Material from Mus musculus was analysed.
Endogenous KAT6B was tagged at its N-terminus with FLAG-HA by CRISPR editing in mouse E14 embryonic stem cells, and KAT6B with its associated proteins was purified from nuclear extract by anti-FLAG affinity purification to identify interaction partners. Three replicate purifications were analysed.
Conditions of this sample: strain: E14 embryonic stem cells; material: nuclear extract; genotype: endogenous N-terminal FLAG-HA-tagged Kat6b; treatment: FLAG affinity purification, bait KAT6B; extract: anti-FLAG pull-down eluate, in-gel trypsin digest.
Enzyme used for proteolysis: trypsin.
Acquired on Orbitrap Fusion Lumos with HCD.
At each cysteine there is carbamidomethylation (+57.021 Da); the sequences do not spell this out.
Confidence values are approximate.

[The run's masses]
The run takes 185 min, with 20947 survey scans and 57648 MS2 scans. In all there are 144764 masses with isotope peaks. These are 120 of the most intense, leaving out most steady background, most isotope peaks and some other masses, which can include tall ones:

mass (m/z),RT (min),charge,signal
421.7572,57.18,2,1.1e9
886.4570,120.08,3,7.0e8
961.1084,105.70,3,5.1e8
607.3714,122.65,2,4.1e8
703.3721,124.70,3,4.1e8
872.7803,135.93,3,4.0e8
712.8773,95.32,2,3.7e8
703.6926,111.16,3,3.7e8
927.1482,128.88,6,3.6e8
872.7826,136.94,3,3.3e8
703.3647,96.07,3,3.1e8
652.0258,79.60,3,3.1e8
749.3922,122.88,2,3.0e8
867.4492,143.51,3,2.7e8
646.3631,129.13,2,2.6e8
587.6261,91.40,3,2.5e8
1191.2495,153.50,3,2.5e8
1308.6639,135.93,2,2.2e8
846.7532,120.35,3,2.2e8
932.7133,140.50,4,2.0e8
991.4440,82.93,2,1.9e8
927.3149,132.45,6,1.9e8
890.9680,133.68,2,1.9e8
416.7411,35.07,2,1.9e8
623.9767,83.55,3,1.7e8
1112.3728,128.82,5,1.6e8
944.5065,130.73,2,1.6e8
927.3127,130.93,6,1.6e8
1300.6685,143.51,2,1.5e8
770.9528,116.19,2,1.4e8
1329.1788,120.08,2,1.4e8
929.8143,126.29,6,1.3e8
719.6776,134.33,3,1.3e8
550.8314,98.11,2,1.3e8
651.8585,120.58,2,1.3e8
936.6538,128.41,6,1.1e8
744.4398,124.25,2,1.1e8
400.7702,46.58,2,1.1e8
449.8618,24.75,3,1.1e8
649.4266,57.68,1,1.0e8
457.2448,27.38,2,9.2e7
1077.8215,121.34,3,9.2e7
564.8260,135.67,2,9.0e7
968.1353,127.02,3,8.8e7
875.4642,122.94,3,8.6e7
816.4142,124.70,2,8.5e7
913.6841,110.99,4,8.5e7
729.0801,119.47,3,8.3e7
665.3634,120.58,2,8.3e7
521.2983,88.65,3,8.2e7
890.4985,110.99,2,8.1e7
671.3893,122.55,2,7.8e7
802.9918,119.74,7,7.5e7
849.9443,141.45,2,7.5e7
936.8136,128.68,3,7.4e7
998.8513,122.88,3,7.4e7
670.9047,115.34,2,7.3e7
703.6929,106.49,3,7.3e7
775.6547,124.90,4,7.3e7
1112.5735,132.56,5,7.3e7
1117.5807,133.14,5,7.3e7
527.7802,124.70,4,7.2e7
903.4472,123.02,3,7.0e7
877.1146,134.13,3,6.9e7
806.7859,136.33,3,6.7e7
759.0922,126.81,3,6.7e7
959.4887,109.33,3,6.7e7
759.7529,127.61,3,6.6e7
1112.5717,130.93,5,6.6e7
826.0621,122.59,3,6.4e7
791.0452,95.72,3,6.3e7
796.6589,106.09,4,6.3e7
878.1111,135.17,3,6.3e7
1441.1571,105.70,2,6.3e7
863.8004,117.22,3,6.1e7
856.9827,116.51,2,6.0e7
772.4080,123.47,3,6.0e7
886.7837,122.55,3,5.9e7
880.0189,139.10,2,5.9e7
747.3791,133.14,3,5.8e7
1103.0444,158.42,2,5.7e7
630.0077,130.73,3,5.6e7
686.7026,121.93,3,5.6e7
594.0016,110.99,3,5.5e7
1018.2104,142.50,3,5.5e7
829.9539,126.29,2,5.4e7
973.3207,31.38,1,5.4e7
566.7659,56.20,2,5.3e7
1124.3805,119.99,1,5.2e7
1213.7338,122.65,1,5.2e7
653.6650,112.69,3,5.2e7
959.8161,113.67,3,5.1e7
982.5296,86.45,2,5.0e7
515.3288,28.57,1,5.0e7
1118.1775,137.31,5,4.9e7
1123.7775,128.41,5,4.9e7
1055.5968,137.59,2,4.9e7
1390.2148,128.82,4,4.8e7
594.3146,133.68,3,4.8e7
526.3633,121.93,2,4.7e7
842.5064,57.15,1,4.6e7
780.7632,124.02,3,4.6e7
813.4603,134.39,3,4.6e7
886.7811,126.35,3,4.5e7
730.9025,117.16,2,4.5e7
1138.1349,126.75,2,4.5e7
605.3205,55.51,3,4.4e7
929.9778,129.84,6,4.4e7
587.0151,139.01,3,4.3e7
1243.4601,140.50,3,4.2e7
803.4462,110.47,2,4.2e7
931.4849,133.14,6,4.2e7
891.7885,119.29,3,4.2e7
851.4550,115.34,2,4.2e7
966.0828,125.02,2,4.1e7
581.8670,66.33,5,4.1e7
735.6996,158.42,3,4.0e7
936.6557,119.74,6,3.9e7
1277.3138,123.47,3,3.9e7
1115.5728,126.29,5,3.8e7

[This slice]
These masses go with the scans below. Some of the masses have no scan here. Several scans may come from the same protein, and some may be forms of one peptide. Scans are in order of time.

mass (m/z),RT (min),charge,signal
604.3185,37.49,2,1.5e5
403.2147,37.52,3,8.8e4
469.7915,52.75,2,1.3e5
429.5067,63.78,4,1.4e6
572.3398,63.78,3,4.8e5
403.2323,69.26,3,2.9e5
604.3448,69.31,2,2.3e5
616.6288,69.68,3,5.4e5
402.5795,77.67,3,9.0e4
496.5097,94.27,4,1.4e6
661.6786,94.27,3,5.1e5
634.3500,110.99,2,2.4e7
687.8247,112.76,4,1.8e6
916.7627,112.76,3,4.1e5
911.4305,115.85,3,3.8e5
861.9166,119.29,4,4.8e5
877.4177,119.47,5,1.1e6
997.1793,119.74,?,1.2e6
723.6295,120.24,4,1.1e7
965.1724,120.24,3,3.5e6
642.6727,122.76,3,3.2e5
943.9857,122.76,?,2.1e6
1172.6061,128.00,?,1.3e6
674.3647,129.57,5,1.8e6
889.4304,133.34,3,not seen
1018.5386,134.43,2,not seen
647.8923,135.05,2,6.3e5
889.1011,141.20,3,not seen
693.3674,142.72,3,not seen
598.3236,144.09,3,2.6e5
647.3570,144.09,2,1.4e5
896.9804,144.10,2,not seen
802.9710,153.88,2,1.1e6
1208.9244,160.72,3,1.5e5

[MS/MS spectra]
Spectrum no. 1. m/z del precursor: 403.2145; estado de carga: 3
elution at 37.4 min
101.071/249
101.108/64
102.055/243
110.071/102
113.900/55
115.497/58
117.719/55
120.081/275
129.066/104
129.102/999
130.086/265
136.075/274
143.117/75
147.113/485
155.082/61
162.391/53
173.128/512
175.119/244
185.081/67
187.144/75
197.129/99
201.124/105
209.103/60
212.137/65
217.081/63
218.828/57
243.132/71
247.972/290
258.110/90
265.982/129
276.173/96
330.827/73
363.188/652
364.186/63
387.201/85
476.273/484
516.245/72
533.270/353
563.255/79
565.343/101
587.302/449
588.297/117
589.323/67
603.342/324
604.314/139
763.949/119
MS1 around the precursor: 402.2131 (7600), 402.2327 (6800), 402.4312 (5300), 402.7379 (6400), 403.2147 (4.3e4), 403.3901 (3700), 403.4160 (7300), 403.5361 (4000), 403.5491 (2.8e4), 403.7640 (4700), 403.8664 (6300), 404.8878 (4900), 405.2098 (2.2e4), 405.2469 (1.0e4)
Matches:
#1 KFQEAQLSEK (very strong, 99%)
Annotation:
147.113 y1 +K
363.188 y3 +SE
476.273 y4 +L
276.173 b2 +KF
533.270 b4 +QE
604.314 b5 +A
129.102 y1-H2O
130.086 y1-NH3
587.302 y5-NH3
387.201 b3-NH3
516.245 b4-NH3
101.108 a1
101.071 imm Q
102.055 imm E
120.081 imm F

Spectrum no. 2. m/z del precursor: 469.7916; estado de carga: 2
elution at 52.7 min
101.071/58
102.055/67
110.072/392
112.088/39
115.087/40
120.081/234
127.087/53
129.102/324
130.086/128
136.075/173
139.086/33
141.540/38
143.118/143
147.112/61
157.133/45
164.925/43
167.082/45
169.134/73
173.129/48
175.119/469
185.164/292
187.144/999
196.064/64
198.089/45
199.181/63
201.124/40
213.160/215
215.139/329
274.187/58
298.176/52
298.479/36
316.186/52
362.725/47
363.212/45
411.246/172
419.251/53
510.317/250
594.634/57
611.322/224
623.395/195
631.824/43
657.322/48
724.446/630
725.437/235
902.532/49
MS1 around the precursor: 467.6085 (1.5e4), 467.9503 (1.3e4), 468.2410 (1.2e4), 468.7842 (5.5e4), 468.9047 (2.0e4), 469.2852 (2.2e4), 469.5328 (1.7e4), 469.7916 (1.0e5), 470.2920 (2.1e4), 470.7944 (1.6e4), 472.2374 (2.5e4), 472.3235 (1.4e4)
Matches:
#1 TLTLVHVR (very strong, 99%)
Annotation:
175.119 y1 +R
274.187 y2 +V
411.246 y3 +H
510.317 y4 +V
623.395 y5 +L
724.446 y6 +T
362.725 y6++
215.139 b2 +TL
316.186 b3 +T
298.176 b3-H2O
187.144 a2
185.164 int. LV-CO
213.160 int. LV
110.072 imm H
112.088 imm R-NH3

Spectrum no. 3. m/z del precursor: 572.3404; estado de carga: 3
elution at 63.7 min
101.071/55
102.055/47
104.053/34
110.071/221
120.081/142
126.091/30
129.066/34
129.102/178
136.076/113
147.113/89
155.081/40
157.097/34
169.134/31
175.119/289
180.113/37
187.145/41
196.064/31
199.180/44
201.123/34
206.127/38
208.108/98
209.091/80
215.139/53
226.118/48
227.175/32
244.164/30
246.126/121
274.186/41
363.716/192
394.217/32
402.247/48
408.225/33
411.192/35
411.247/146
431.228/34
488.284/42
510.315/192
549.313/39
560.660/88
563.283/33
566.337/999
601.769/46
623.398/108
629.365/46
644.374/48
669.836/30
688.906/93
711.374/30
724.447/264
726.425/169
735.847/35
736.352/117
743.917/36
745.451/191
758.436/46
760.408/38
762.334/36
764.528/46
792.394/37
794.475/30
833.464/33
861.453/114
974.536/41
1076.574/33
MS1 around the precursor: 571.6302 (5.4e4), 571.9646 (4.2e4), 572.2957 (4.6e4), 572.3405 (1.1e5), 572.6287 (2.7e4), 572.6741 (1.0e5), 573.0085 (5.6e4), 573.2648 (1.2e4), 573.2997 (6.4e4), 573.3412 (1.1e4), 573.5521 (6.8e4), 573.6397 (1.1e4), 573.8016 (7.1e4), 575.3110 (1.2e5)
Relative to scan 2, the neutral mass is about 776.43 Da heavier. The peaks in common include that scan's y1, y2, y3, y4, y5 and y6.
Matches:
#1 QPLARPNTLTLVHVR (very strong, 99%)
Annotation:
175.119 y1 +R
274.186 y2 +V
411.247 y3 +H
206.127 y3++
510.315 y4 +V
623.398 y5 +L
724.447 y6 +T
688.906 y12++
745.451 y13++ +L
226.118 b2 +QP
566.337 b5 +LAR
394.217 y3-NH3
208.108 b2-H2O
209.091 b2-NH3
549.313 b5-NH3
760.408 b7-NH3
861.453 b8-NH3
431.228 b8-NH3++
974.536 b9-NH3
644.374 b12-NH3++
101.071 a1
187.145 int. TL-CO
215.139 int. TL
110.071 imm H

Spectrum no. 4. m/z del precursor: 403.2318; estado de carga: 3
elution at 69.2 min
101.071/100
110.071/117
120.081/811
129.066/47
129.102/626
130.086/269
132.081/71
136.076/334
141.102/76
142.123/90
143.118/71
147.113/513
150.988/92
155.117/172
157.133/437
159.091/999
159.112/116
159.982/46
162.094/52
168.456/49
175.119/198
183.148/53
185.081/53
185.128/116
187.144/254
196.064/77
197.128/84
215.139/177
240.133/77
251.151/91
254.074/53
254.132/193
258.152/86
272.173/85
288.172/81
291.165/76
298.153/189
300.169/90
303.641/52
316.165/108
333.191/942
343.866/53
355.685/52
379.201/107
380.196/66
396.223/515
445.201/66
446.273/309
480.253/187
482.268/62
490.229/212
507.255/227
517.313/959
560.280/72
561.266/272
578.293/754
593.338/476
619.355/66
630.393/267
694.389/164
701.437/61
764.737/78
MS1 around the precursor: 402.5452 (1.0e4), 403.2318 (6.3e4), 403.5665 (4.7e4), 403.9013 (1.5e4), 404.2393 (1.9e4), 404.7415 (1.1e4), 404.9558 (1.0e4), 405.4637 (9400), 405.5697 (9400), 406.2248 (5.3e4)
Matches:
#1 KSYQALALWK (very strong, 99%)
Annotation:
147.113 y1 +K
333.191 y2 +W
446.273 y3 +L
517.313 y4 +A
630.393 y5 +L
701.437 y6 +A
379.201 b3 +KSY
507.255 b4 +Q
254.132 b4++
578.293 b5 +A
129.102 y1-H2O
130.086 y1-NH3
316.165 y2-NH3
490.229 b4-NH3
560.280 b5-H2O
561.266 b5-NH3
157.133 int. AL-CO
185.128 int. AL
272.173 int. LW-CO
300.169 int. LW
101.071 imm Q
136.076 imm Y
159.091 imm W

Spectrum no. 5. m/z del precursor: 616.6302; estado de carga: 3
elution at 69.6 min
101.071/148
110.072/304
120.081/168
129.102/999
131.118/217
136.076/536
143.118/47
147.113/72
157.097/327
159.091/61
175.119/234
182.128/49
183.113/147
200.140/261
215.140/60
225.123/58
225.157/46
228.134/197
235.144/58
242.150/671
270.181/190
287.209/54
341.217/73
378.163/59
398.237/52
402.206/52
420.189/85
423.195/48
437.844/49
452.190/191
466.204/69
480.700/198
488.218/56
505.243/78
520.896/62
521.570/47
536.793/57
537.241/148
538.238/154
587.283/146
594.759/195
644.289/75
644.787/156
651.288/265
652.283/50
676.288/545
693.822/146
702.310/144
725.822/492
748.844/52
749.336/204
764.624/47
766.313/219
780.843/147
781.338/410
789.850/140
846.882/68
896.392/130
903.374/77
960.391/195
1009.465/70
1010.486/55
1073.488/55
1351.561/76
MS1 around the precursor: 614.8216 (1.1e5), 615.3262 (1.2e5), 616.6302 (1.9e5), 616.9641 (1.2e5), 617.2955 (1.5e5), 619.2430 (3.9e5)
Matches:
#1 GVIQVYDLGHDGQGM[Oxidation]SR (very strong, 99%)
Annotation:
175.119 y1 +R
466.204 y4 +GM[Oxidation]S
651.288 y6 +GQ
766.313 y7 +D
903.374 y8 +H
452.190 y8++
960.391 y9 +G
480.700 y9++
1073.488 y10 +L
537.241 y10++
594.759 y11++ +D
1351.561 y12 +Y
676.288 y12++
725.822 y13++ +V
789.850 y14++ +Q
157.097 b2 +GV
270.181 b3 +I
398.237 b4 +Q
402.206 y4-CH4SO
702.310 y7-CH4SO
420.189 y8-CH4SO++
896.392 y9-CH4SO
505.243 y10-CH4SO++
644.289 y12-CH4SO++
693.822 y13-CH4SO++
780.843 y14-H2O++
781.338 y14-NH3++
129.102 a2
200.140 int. QV-CO
228.134 int. QV
242.150 int. IQ
341.217 int. VIQ
378.163 int. VYD
423.195 int. DLGH
101.071 imm Q
110.072 imm H
136.076 imm Y

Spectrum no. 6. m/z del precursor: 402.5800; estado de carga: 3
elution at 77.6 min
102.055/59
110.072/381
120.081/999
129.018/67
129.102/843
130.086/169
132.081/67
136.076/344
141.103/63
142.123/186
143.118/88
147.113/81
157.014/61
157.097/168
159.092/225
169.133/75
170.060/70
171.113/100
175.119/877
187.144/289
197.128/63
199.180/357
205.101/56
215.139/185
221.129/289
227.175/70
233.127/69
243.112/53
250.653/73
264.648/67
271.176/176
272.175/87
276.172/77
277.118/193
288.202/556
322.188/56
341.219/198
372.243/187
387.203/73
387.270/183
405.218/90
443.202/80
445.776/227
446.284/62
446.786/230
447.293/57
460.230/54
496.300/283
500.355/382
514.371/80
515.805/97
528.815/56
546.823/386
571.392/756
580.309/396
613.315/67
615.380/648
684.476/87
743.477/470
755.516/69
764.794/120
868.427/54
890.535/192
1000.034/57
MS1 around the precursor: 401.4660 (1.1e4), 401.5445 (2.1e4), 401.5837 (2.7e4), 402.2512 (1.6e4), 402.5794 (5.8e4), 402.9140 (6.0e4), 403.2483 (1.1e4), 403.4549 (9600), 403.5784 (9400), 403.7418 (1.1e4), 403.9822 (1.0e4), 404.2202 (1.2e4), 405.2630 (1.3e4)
Matches:
#1 ITTFKDLVIR (very strong, 99%)
Annotation:
175.119 y1 +R
288.202 y2 +I
387.270 y3 +V
500.355 y4 +L
615.380 y5 +D
743.477 y6 +K
372.243 y6++
890.535 y7 +F
445.776 y7++
496.300 y8++ +T
546.823 y9++ +T
215.139 b2 +IT
271.176 y2-NH3
197.128 b2-H2O
187.144 a2
276.172 int. FK
120.081 imm F
Likely interfering peptide: NPVHAIGLLIR [z=3] - y4 514.371, y5 571.392, y6 684.476, y7 755.516

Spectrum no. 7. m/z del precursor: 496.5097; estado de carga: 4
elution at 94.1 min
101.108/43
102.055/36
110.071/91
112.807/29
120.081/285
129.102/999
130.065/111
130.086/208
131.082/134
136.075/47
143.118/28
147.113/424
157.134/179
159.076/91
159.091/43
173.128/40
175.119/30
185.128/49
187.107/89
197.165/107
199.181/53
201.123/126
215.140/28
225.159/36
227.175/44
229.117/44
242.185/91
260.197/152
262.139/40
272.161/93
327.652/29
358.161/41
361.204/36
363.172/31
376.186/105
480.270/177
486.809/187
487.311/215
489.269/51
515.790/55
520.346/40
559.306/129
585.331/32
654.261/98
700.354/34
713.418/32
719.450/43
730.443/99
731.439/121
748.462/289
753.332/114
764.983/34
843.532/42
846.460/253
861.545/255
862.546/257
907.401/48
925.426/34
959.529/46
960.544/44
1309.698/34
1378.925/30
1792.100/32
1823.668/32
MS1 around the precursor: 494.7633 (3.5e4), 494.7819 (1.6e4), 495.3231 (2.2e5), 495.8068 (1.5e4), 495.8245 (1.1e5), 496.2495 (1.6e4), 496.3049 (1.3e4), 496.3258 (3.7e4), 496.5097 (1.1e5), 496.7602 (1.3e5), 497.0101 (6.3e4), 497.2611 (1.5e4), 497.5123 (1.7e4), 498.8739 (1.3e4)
Matches:
#1 VDGHSWALSAIDELKVDK (very strong, 99%)
Annotation:
147.113 y1 +K
262.139 y2 +D
361.204 y3 +V
731.439 y6 +ELK
846.460 y7 +D
959.529 y8 +I
480.270 y8++
515.790 y9++ +A
559.306 y10++ +S
753.332 b7
129.102 y1-H2O
130.086 y1-NH3
713.418 y6-H2O
187.107 a2
272.161 int. ALS
358.161 int. IDE
101.108 imm K
102.055 imm E
110.071 imm H
159.091 imm W
Likely interfering peptide: KLLDFLIK [z=2] - b2 242.185, y2 260.197, y4 520.346, b6 730.443, y6 748.462, b7 843.532, y7 861.545

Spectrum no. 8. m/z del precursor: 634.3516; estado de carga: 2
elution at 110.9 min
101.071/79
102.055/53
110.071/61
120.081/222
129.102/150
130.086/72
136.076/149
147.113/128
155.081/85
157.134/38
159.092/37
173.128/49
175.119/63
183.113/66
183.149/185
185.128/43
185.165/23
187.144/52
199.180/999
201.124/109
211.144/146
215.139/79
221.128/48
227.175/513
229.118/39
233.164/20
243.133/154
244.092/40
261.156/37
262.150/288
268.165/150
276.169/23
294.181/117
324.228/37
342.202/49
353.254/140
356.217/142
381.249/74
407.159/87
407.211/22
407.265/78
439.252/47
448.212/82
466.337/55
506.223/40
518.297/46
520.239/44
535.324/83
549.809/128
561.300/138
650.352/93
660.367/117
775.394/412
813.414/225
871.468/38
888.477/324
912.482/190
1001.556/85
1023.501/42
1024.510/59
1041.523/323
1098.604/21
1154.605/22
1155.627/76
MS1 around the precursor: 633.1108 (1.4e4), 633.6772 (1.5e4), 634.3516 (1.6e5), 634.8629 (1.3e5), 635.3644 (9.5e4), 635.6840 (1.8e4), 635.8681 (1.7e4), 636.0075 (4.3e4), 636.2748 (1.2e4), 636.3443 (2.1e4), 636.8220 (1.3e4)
Matches:
#1 LLEVYDQLFK (very strong, 99%)
Annotation:
147.113 y1 +K
294.181 y2 +F
407.265 y3 +L
535.324 y4 +Q
650.352 y5 +D
813.414 y6 +Y
407.211 y6++
912.482 y7 +V
1041.523 y8 +E
1154.605 y9 +L
227.175 b2 +LL
356.217 b3 +E
129.102 y1-H2O
130.086 y1-NH3
276.169 y2-H2O
518.297 y4-NH3
199.180 a2
201.124 int. EV-CO
215.139 int. LE-CO
229.118 int. EV
243.133 int. LE
244.092 int. DQ
342.202 int. LEV
506.223 int. VYDQ
520.239 int. YDQL
101.071 imm Q
102.055 imm E
120.081 imm F
136.076 imm Y
Likely interfering peptide: LGPLLDVLADSR [z=2] - y1 175.119, y2 262.150, b3 268.165, b4 381.249, y4 448.212, y5 561.300, y6 660.367, y7 775.394, y8 888.477, y9 1001.556

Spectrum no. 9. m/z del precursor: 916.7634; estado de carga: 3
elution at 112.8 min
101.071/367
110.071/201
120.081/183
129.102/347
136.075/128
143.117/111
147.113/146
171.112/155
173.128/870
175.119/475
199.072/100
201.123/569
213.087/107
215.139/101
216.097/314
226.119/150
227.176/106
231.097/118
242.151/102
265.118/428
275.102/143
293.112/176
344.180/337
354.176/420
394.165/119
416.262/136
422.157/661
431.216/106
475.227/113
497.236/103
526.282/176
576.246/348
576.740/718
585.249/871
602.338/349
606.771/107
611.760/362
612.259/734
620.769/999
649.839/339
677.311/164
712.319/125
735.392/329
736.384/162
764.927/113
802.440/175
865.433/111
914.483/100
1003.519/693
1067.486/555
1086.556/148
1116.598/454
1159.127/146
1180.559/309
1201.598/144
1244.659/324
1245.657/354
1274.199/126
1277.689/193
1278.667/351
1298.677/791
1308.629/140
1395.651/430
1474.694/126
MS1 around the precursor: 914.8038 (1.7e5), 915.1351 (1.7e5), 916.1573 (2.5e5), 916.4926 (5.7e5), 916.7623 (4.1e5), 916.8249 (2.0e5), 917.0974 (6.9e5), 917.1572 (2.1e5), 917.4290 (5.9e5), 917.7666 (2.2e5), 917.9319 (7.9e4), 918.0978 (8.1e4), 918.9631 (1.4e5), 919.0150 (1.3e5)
Matches:
#1 QYSHHSSVQDAISQLDSELM[Oxidation]DITK (strong, 90%)
Annotation:
147.113 y1 +K
736.384 y6
865.433 y7 +E
1067.486 y9 +DS
1180.559 y10 +L
1308.629 y11 +Q
1395.651 y12 +S
585.249 b10++
620.769 b11++ +A
677.311 b12++ +I
129.102 y1-H2O
275.102 b2-NH3
576.246 b10-H2O++
576.740 b10-NH3++
611.760 b11-H2O++
612.259 b11-NH3++
712.319 b13-NH3++
101.071 a1
110.071 imm H
136.075 imm Y

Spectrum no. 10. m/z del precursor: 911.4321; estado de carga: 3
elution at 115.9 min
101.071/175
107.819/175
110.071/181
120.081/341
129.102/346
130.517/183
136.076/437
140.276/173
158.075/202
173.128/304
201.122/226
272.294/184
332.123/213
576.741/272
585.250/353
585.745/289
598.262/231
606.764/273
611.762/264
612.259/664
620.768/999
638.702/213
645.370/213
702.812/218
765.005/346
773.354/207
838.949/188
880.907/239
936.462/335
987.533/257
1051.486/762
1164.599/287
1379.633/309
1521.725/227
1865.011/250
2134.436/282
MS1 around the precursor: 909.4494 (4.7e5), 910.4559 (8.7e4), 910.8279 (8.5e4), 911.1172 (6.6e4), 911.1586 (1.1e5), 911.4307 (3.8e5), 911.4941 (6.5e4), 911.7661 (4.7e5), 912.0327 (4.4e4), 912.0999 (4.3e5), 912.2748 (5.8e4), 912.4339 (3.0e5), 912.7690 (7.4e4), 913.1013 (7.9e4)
Compared with scan 9, the neutral mass is about 15.99 Da lighter. The peaks in common include scan 9's b10++ and b11++. Shifted by that mass: that scan's y9 to 1051.486.
Matches:
#1 QYSHHSSVQDAISQLDSELMDITK (weak, 60%)
#2 anything else (weak, 40%)
Annotation:
936.462 y8
1051.486 y9 +D
1164.599 y10 +L
585.250 b10++
620.768 b11++ +A
129.102 y1-H2O
576.741 b10-NH3++
611.762 b11-H2O++
612.259 b11-NH3++
101.071 a1
173.128 int. IS-CO
201.122 int. IS
110.071 imm H
136.076 imm Y

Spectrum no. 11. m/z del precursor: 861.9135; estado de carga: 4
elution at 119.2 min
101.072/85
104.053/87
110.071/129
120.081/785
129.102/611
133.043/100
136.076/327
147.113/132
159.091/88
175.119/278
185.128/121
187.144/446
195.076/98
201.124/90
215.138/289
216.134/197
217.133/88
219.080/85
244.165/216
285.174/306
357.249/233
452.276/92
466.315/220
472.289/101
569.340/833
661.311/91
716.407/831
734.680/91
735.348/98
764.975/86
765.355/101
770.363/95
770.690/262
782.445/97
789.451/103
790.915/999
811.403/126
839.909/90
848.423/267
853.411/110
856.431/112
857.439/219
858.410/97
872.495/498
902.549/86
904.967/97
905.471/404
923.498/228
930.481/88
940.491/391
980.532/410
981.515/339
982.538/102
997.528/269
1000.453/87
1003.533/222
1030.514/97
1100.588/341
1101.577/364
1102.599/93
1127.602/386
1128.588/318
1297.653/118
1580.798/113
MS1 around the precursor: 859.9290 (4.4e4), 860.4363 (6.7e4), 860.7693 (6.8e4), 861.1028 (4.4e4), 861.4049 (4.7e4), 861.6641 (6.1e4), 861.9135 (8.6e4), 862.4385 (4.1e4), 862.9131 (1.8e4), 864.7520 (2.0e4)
Matches:
#1 RVPLPPELVEQFGHMQCNCM[Oxidation]MGVFPPISR isolated at M+2 (weak, 50%)
#2 RVPLPPELVEQFGHM[Oxidation]QCNCMMGVFPPISR isolated at M+2 (very weak, 30%)
#3 anything else (very weak, 20%)
Too few site-determining ions to place the modification firmly.
Annotation for the first candidate:
175.119 y1 +R
472.289 y4 +PIS
569.340 y5 +P
285.174 y5++
716.407 y6 +F
872.495 y8 +GV
1003.533 y9 +M
466.315 b4
789.451 b7 +PPE
902.549 b8 +L
120.081 b2-NH3++
857.439 b15-NH3++
101.072 imm Q
104.053 imm M
110.071 imm H
133.043 imm C(cam)

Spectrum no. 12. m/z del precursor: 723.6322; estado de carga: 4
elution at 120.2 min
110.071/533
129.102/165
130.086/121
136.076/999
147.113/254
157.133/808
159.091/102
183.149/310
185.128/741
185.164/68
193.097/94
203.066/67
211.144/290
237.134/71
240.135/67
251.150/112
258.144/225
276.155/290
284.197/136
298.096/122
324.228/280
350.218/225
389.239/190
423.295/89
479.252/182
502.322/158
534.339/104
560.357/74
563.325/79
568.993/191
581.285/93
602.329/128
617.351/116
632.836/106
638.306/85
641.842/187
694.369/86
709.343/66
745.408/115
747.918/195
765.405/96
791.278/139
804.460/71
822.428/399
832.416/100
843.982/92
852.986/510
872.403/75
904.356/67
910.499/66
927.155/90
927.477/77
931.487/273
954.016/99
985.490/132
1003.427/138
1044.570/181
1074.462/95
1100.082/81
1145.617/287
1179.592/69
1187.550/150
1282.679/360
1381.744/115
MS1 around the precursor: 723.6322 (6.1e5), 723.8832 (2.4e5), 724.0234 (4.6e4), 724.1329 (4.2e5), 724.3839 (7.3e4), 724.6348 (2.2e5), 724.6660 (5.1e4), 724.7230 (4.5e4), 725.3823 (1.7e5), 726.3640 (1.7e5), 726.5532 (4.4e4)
Matches:
#1 LAVIHCAGYSDPILVHTLWQDIIEK (very strong, 99%)
Annotation:
147.113 y1 +K
276.155 y2 +E
389.239 y3 +I
502.322 y4 +I
617.351 y5 +D
745.408 y6 +Q
931.487 y7 +W
1044.570 y8 +L
1145.617 y9 +T
1282.679 y10 +H
641.842 y10++
1381.744 y11 +V
747.918 y12++ +L
804.460 y13++ +I
852.986 y14++ +P
568.993 y14+++
910.499 y15++ +D
954.016 y16++ +S
1179.592 y20++
832.416 y21+++ +H
185.128 b2 +LA
284.197 b3 +V
534.339 b5 +IH
694.369 b6 +C
765.405 b7 +A
822.428 b8 +G
985.490 b9 +Y
1187.550 b11 +SD
129.102 y1-H2O
130.086 y1-NH3
258.144 y2-H2O
632.836 y10-H2O++
843.982 y14-H2O++
157.133 a2
183.149 int. PI-CO
203.066 int. SD
211.144 int. PI
237.134 int. VH
251.150 int. IH
298.096 int. HC
324.228 int. PIL
350.218 int. VIH
423.295 int. PILV
560.357 int. PILVH
110.071 imm H
136.076 imm Y
159.091 imm W

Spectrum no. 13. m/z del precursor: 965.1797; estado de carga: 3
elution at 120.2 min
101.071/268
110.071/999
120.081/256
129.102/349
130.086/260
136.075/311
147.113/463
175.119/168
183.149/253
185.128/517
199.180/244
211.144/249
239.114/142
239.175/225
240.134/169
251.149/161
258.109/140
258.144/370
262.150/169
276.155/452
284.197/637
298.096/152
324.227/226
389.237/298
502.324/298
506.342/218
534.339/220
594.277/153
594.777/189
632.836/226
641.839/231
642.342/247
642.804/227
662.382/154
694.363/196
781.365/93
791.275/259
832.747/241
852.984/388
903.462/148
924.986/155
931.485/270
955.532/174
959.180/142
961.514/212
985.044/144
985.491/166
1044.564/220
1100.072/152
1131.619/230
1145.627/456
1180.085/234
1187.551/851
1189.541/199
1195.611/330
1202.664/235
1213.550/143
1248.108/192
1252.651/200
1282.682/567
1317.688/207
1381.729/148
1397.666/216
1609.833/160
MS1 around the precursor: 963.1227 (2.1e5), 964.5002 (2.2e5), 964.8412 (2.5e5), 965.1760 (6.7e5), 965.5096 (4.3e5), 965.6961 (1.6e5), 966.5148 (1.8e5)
Matches:
#1 LAVIHCAGYSDPILVHTLWQDIIEK isolated at M+2 (very strong, 99%)
Annotation:
147.113 y1 +K
276.155 y2 +E
389.237 y3 +I
502.324 y4 +I
931.485 y7 +WQD
1044.564 y8 +L
1145.627 y9 +T
1282.682 y10 +H
641.839 y10++
1381.729 y11 +V
852.984 y14++ +PIL
1248.108 y21++
185.128 b2 +LA
284.197 b3 +V
534.339 b5 +IH
694.363 b6 +C
985.491 b9 +AGY
1187.551 b11 +SD
594.277 b11++
642.804 b12++ +P
1397.666 b13 +I
1609.833 b15 +LV
1195.611 b21++
129.102 y1-H2O
130.086 y1-NH3
258.144 y2-H2O
632.836 y10-H2O++
506.342 a5
183.149 int. PI-CO
211.144 int. PI
239.114 int. HT
251.149 int. IH
298.096 int. HC
324.227 int. PIL
101.071 imm Q
110.071 imm H
136.075 imm Y
594.777 b11++ 13C
642.342 y10++ 13C

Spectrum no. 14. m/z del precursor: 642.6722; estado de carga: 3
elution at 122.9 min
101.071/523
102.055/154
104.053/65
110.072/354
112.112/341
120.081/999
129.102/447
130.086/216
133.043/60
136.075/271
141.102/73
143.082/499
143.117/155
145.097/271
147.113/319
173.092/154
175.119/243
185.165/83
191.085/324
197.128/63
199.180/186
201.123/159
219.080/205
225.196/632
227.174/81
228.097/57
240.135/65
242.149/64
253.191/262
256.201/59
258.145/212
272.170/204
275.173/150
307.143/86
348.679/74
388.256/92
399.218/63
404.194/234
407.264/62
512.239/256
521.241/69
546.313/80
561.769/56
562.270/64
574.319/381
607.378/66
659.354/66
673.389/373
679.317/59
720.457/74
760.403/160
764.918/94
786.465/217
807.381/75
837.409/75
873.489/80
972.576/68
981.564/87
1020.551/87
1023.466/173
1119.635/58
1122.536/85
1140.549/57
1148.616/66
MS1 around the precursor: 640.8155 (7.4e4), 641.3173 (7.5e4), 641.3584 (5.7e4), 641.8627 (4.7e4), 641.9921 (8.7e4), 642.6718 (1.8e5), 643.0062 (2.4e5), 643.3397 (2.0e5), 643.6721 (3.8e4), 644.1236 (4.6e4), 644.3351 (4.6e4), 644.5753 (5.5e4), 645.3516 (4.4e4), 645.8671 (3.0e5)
Matches:
#1 [Delta:H(2)C(2)]-LLCEHQFSVIVGELQK (strong, 85%)
#2 anything else (very weak, 15%)
Annotation:
147.113 y1 +K
275.173 y2 +Q
388.256 y3 +L
574.319 y5 +GE
673.389 y6 +V
786.465 y7 +I
972.576 y9 +SV
1119.635 y10 +F
837.409 y14++
253.191 b2 +[Delta:H(2)C(2)]-LL
679.317 b5 +CEH
807.381 b6 +Q
404.194 b6++
521.241 b8++ +FS
1140.549 b9 +V
129.102 y1-H2O
130.086 y1-NH3
258.145 y2-NH3
1023.466 b8-H2O
512.239 b8-H2O++
1122.536 b9-H2O
561.769 b9-H2O++
562.270 b9-NH3++
112.112 a1
225.196 a2
242.149 int. LQ
101.071 imm Q
102.055 imm E
110.072 imm H
120.081 imm F
133.043 imm C(cam)

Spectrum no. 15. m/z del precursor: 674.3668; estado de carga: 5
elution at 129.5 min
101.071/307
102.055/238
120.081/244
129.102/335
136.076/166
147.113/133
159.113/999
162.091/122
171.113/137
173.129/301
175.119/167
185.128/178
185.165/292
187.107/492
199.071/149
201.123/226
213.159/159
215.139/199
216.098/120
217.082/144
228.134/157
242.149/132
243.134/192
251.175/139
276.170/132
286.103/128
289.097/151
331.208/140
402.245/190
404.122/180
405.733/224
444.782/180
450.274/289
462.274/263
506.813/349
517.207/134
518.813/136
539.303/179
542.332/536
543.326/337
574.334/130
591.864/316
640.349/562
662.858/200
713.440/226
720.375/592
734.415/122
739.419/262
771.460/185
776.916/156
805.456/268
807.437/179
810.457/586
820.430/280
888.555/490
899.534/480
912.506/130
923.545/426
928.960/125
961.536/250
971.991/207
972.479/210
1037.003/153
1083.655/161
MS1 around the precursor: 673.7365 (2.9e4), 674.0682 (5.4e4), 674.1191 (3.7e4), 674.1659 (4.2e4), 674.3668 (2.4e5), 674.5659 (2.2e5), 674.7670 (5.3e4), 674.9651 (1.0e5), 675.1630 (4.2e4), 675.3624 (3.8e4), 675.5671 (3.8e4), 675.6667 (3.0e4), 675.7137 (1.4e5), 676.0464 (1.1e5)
Matches:
#1 SVFKPIVQIAVIESSESLDCQLLAVTHAGVR isolated at M+1 (very strong, 99%)
Annotation:
175.119 y1 +R
331.208 y3 +GV
402.245 y4 +A
539.303 y5 +H
640.349 y6 +T
739.419 y7 +V
810.457 y8 +A
405.733 y8++
923.545 y9 +L
518.813 y10++ +L
662.858 y12++ +CQ
720.375 y13++ +D
776.916 y14++ +L
820.430 y15++ +S
971.991 y18++ +SSE
187.107 b2 +SV
462.274 b4 +FK
899.534 b8
450.274 b8++
506.813 b9++ +I
1083.655 b10 +A
542.332 b10++
591.864 b11++ +V
574.334 y11-NH3++
159.113 a2
171.113 int. AV
173.129 int. SL-CO
185.128 int. IA
185.165 int. IV-CO
199.071 int. ES-H2O
201.123 int. SL
213.159 int. IV
215.139 int. IE-CO
217.082 int. ES
228.134 int. VQ
242.149 int. QI
243.134 int. IE
276.170 int. FK
289.097 int. CQ
404.122 int. DCQ
517.207 int. LDCQ
101.071 imm Q
102.055 imm E
120.081 imm F

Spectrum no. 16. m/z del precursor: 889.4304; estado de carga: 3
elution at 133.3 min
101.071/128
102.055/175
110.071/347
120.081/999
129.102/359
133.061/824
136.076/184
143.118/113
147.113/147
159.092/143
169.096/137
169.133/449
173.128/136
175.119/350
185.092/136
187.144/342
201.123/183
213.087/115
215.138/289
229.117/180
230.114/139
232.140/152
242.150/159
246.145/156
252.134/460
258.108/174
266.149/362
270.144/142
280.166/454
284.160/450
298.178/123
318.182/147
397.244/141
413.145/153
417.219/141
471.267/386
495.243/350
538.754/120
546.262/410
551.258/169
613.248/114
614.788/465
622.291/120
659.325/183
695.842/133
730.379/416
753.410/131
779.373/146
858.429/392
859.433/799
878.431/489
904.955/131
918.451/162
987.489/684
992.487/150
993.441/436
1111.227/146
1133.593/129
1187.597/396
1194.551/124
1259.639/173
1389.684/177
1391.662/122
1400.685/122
Matches:
#1 PSVLGSM[Oxidation]MVASTSAAASLQEALENAGR isolated at M+2 (weak, 45%)
#2 PSVLGSMM[Oxidation]VASTSAAASLQEALENAGR isolated at M+2 (weak, 40%)
Too few site-determining ions to place the modification firmly.
Annotation for the first candidate:
175.119 y1 +R
232.140 y2 +G
417.219 y4 +NA
546.262 y5 +E
730.379 y7 +AL
859.433 y8 +E
987.489 y9 +Q
1187.597 y11 +SL
185.092 b2 +PS
284.160 b3 +V
397.244 b4 +L
918.451 b9
266.149 b3-H2O
230.114 int. SAA
101.071 imm Q
102.055 imm E

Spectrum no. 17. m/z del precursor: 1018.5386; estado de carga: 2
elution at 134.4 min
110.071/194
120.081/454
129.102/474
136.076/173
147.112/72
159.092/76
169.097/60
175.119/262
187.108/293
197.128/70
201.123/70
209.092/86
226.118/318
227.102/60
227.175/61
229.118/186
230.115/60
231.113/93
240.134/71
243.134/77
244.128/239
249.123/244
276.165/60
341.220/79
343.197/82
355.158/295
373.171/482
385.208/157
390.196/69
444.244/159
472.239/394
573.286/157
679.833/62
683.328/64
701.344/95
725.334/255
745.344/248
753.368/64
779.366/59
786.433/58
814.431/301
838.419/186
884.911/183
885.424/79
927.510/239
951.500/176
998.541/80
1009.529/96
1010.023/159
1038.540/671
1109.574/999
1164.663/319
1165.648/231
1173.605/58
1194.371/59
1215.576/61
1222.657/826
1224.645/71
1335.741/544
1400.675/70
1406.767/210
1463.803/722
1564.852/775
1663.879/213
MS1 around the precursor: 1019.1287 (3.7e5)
Matches:
#1 DKEVTGALIASLINCYIR (strong, 90%)
Annotation:
175.119 y1 +R
725.334 y5
838.419 y6 +I
951.500 y7 +L
1038.540 y8 +S
1109.574 y9 +A
1222.657 y10 +I
1335.741 y11 +L
1406.767 y12 +A
1463.803 y13 +G
1564.852 y14 +T
244.128 b2 +DK
373.171 b3 +E
472.239 b4 +V
573.286 b5 +T
701.344 b7 +GA
814.431 b8 +L
927.510 b9 +I
998.541 b10 +A
226.118 b2-H2O
227.102 b2-NH3
355.158 b3-H2O
683.328 b7-H2O
444.244 a4
786.433 a8
1009.529 precursor-H2O++
1010.023 precursor-NH3++
201.123 int. VT
227.175 int. LI
229.118 int. EV
230.115 int. TGA
341.220 int. LIN
343.197 int. TGAL
136.076 imm Y

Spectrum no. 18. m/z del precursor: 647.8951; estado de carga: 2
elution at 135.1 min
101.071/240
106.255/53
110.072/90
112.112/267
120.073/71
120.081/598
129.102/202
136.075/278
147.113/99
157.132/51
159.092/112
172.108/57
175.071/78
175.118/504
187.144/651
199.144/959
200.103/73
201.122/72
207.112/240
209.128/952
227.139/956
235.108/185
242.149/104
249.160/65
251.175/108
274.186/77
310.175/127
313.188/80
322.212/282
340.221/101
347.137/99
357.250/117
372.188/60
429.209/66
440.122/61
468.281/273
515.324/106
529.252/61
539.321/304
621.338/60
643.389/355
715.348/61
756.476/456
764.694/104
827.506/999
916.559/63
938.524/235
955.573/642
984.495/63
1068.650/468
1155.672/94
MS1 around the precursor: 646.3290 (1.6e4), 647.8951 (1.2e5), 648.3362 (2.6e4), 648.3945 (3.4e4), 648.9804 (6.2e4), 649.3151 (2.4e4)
Matches:
#1 [Delta:H(2)C(2)]-ISLQAIQQLVR (strong, 85%)
#2 anything else (very weak, 15%)
Annotation:
175.118 y1 +R
274.186 y2 +V
515.324 y4 +QL
643.389 y5 +Q
756.476 y6 +I
827.506 y7 +A
955.573 y8 +Q
1068.650 y9 +L
1155.672 y10 +S
227.139 b2 +[Delta:H(2)C(2)]-IS
340.221 b3 +L
468.281 b4 +Q
539.321 b5 +A
938.524 y8-NH3
209.128 b2-H2O
322.212 b3-H2O
112.112 a1
199.144 a2
172.108 int. QA-CO
200.103 int. QA
201.122 int. SL
242.149 int. LQ
313.188 int. LQA
101.071 imm Q

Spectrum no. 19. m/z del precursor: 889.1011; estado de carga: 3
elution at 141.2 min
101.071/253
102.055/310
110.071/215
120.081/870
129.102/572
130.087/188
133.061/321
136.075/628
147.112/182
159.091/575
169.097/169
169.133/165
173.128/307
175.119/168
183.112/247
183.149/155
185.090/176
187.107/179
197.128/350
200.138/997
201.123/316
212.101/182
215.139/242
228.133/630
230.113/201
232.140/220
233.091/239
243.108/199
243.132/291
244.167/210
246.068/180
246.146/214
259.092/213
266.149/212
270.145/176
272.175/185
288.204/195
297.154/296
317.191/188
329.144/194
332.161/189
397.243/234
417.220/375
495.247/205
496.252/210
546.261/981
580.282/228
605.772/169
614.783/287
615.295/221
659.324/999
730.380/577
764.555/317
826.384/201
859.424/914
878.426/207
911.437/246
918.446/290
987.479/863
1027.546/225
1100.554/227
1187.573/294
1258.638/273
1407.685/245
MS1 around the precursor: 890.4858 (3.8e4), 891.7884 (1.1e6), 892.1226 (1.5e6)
Matches:
#1 PSVLGSM[Oxidation]MVASTSAAASLQEALENAGR isolated at M+1 (weak, 45%)
#2 PSVLGSMM[Oxidation]VASTSAAASLQEALENAGR isolated at M+1 (weak, 40%)
Too few site-determining ions to place the modification firmly.
Annotation for the first candidate:
175.119 y1 +R
232.140 y2 +G
417.220 y4 +NA
546.261 y5 +E
730.380 y7 +AL
859.424 y8 +E
987.479 y9 +Q
1100.554 y10 +L
1258.638 y12 +AS
185.090 b2 +PS
397.243 b4 +VL
918.446 b9
266.149 b3-H2O
212.101 int. SAA-H2O
230.113 int. SAA
243.108 int. NAG
329.144 int. QEA
101.071 imm Q
102.055 imm E

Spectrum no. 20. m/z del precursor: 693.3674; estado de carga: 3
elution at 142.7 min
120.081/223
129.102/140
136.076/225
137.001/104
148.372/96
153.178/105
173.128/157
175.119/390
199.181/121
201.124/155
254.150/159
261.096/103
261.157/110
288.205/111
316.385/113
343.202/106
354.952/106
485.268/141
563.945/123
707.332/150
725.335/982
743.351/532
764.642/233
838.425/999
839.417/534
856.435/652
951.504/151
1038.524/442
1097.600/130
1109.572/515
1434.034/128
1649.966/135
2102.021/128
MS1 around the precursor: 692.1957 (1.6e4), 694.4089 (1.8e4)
Relative to scan 17, the neutral mass is about 42.02 Da heavier. The peaks in common include that scan's y1, y5, y6, y7, y8 and y9. Shifted by that mass: scan 17's b7 to 743.351, b8 to 856.435.
Matches:
#1 [Acetyl]-DKEVTGALIASLINCYIR (moderate, 70%)
#2 anything else (very weak, 30%)
Annotation:
175.119 y1 +R
288.205 y2 +I
725.335 y5 +NCY
838.425 y6 +I
951.504 y7 +L
1038.524 y8 +S
1109.572 y9 +A
743.351 b7
856.435 b8 +L
485.268 b9++ +I
839.417 b8-NH3
173.128 int. VT-CO
201.124 int. VT
136.076 imm Y

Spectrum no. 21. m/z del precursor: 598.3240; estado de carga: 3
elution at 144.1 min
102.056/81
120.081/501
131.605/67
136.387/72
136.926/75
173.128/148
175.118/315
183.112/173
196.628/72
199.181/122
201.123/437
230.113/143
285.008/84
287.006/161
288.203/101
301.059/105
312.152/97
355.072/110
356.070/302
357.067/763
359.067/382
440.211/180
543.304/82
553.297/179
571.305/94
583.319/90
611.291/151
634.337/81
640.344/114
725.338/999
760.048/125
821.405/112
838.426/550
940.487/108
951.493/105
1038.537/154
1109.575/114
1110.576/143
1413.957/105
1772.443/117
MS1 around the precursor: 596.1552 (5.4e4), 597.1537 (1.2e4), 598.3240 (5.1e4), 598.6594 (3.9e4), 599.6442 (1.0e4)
Relative to scan 17, this peptide measures about 243.11 Da lighter. The peaks in common include scan 17's y1, y5, y6, y7, y8 and y9. Moved by the same mass: scan 17's b8 to 571.305 (b6 here).
Matches:
#1 EVTGALIASLINCYIR (very strong, 99%)
Annotation:
175.118 y1 +R
288.203 y2 +I
611.291 y4 +CY
725.338 y5 +N
838.426 y6 +I
951.493 y7 +L
1038.537 y8 +S
1109.575 y9 +A
571.305 b6
821.405 y6-NH3
312.152 b3-H2O
440.211 b5-H2O
553.297 b6-H2O
102.056 a1
201.123 a2
230.113 int. TGA
1110.576 y9 13C

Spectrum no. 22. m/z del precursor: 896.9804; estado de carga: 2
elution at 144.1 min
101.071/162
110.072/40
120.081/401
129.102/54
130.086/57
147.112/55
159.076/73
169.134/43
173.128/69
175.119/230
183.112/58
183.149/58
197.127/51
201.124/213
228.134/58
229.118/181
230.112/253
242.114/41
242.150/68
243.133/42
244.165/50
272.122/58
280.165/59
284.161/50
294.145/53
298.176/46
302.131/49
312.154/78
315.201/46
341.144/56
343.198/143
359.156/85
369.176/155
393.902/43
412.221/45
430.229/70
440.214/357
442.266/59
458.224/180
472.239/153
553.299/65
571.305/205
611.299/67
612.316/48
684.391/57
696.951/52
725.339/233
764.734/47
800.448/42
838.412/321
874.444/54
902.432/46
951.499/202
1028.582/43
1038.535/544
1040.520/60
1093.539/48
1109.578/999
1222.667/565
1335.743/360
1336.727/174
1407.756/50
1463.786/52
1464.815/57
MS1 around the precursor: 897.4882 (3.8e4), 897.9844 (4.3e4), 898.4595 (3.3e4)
Same neutral mass as scan 21, at another charge and at about the same time. Recurring here: scan 21's b6, y1, y4, y5, y6, y7, y8 and y9.
Matches:
#1 EVTGALIASLINCYIR (very strong, 99%)
Annotation:
175.119 y1 +R
611.299 y4 +CYI
725.339 y5 +N
838.412 y6 +I
951.499 y7 +L
1038.535 y8 +S
1109.578 y9 +A
1222.667 y10 +I
1335.743 y11 +L
1463.786 y13 +GA
229.118 b2 +EV
458.224 b5 +TGA
571.305 b6 +L
684.391 b7 +I
312.154 b3-H2O
369.176 b4-H2O
440.214 b5-H2O
553.299 b6-H2O
201.124 a2
430.229 a5
159.076 int. TG
228.134 int. IN
230.112 int. TGA
242.150 int. GAL
343.198 int. TGAL

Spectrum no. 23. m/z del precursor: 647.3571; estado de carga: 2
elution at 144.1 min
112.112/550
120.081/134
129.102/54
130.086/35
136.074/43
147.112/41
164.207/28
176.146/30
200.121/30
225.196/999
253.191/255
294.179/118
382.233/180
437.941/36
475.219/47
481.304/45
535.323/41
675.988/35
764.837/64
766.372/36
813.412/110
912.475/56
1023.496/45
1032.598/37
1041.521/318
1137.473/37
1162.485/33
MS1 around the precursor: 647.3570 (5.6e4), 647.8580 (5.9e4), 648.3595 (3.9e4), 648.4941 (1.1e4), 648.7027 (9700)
Relative to scan 8, the neutral mass is about 26.01 Da heavier. Shared peaks include scan 8's y1, y2, y4, y6, y7 and y8. Shifted by that mass: scan 8's b2 to 253.191, b3 to 382.233.
Matches:
#1 [Delta:H(2)C(2)]-LLEVYDQLFK (strong, 85%)
#2 anything else (very weak, 15%)
Annotation:
147.112 y1 +K
294.179 y2 +F
535.323 y4 +QL
813.412 y6 +YD
912.475 y7 +V
1041.521 y8 +E
253.191 b2 +[Delta:H(2)C(2)]-LL
382.233 b3 +E
481.304 b4 +V
129.102 y1-H2O
130.086 y1-NH3
1023.496 y8-H2O
112.112 a1
225.196 a2
120.081 imm F
136.074 imm Y

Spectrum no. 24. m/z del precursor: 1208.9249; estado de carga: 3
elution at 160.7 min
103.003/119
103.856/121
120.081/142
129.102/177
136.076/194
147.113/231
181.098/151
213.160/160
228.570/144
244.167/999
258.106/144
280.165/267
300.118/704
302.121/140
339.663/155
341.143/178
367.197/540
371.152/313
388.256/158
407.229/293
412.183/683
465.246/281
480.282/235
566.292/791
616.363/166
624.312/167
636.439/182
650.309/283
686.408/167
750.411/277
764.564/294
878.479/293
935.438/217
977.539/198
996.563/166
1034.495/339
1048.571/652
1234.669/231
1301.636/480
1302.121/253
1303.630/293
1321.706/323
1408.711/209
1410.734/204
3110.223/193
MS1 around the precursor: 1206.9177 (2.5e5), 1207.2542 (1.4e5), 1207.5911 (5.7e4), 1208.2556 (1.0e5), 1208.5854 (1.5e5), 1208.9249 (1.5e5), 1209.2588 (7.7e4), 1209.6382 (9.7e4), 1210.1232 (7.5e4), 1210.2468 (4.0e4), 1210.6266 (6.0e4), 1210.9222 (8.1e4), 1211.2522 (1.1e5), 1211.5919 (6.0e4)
Matches:
#1 FTNLCLDAVCGYLVELQSMSSSVAVQAITGNFK isolated at M+2 (strong, 90%)
Annotation:
147.113 y1 +K
465.246 y4 +GNF
566.292 y5 +T
750.411 y7 +AI
878.479 y8 +Q
977.539 y9 +V
1048.571 y10 +A
1234.669 y12 +SV
1321.706 y13 +S
1034.495 b9
129.102 y1-H2O
367.197 y7-NH3++
120.081 imm F
136.076 imm Y

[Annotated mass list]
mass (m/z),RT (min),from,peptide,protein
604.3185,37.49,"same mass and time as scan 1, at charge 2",KFQEAQLSEK,Nup155
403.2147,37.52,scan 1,KFQEAQLSEK,Nup155
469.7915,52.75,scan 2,TLTLVHVR,Nup155
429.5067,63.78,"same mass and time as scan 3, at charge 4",QPLARPNTLTLVHVR,Nup155
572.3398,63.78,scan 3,QPLARPNTLTLVHVR,Nup155
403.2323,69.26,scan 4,KSYQALALWK,Nup155
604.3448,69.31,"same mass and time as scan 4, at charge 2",KSYQALALWK,Nup155
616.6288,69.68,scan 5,GVIQVYDLGHDGQGM[Oxidation]SR,Nup155
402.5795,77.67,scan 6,ITTFKDLVIR,Nup155
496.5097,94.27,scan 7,VDGHSWALSAIDELKVDK,Nup155
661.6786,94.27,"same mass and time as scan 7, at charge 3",VDGHSWALSAIDELKVDK,Nup155
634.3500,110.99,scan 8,LLEVYDQLFK,Nup155
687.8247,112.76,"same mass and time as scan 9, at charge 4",QYSHHSSVQDAISQLDSELM[Oxidation]DITK,Nup155
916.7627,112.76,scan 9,QYSHHSSVQDAISQLDSELM[Oxidation]DITK,Nup155
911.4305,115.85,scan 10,QYSHHSSVQDAISQLDSELMDITK (uncertain),"Nup155, if the peptide is right"
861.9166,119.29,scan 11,RVPLPPELVEQFGHMQCNCM[Oxidation]MGVFPPISR isolated at M+2 (only a guess),"Nup155, if the peptide is right"
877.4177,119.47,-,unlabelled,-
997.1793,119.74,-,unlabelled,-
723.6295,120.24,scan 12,LAVIHCAGYSDPILVHTLWQDIIEK,Nup155
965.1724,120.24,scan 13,LAVIHCAGYSDPILVHTLWQDIIEK isolated at M+2,Nup155
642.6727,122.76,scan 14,[Delta:H(2)C(2)]-LLCEHQFSVIVGELQK,Nup155
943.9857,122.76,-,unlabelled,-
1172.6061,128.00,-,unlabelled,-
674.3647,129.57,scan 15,SVFKPIVQIAVIESSESLDCQLLAVTHAGVR isolated at M+1,Nup155
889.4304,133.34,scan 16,PSVLGSM[Oxidation]MVASTSAAASLQEALENAGR isolated at M+2 (site uncertain),Nup155
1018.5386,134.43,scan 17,DKEVTGALIASLINCYIR,Nup155
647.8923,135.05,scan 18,[Delta:H(2)C(2)]-ISLQAIQQLVR,Nup155
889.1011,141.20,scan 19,PSVLGSM[Oxidation]MVASTSAAASLQEALENAGR isolated at M+1 (site uncertain),Nup155
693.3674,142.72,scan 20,[Acetyl]-DKEVTGALIASLINCYIR (uncertain),"Nup155, if the peptide is right"
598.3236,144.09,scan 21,EVTGALIASLINCYIR,Nup155
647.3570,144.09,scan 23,[Delta:H(2)C(2)]-LLEVYDQLFK,Nup155
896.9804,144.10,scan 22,EVTGALIASLINCYIR,Nup155
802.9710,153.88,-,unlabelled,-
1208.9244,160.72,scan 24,FTNLCLDAVCGYLVELQSMSSSVAVQAITGNFK isolated at M+2,Nup155

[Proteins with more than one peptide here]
- Scans 1, 2, 3, 4, 5, 6, 7, 8, 9, 12, 13, 14, 15, 16, 17, 18, 19, 21, 22, 23 and 24: 17 peptides of Nuclear pore complex protein Nup155 (Nup155, Q99P88). These scans cover residues 2-28, 298-314, 337-367, 377-391, 454-471, 766-812, 820-847, 1164-1187, 1203-1227, 1299-1308 and 1349-1381 of its 1391 residues. Scans 10, 11 and 20 may belong here too.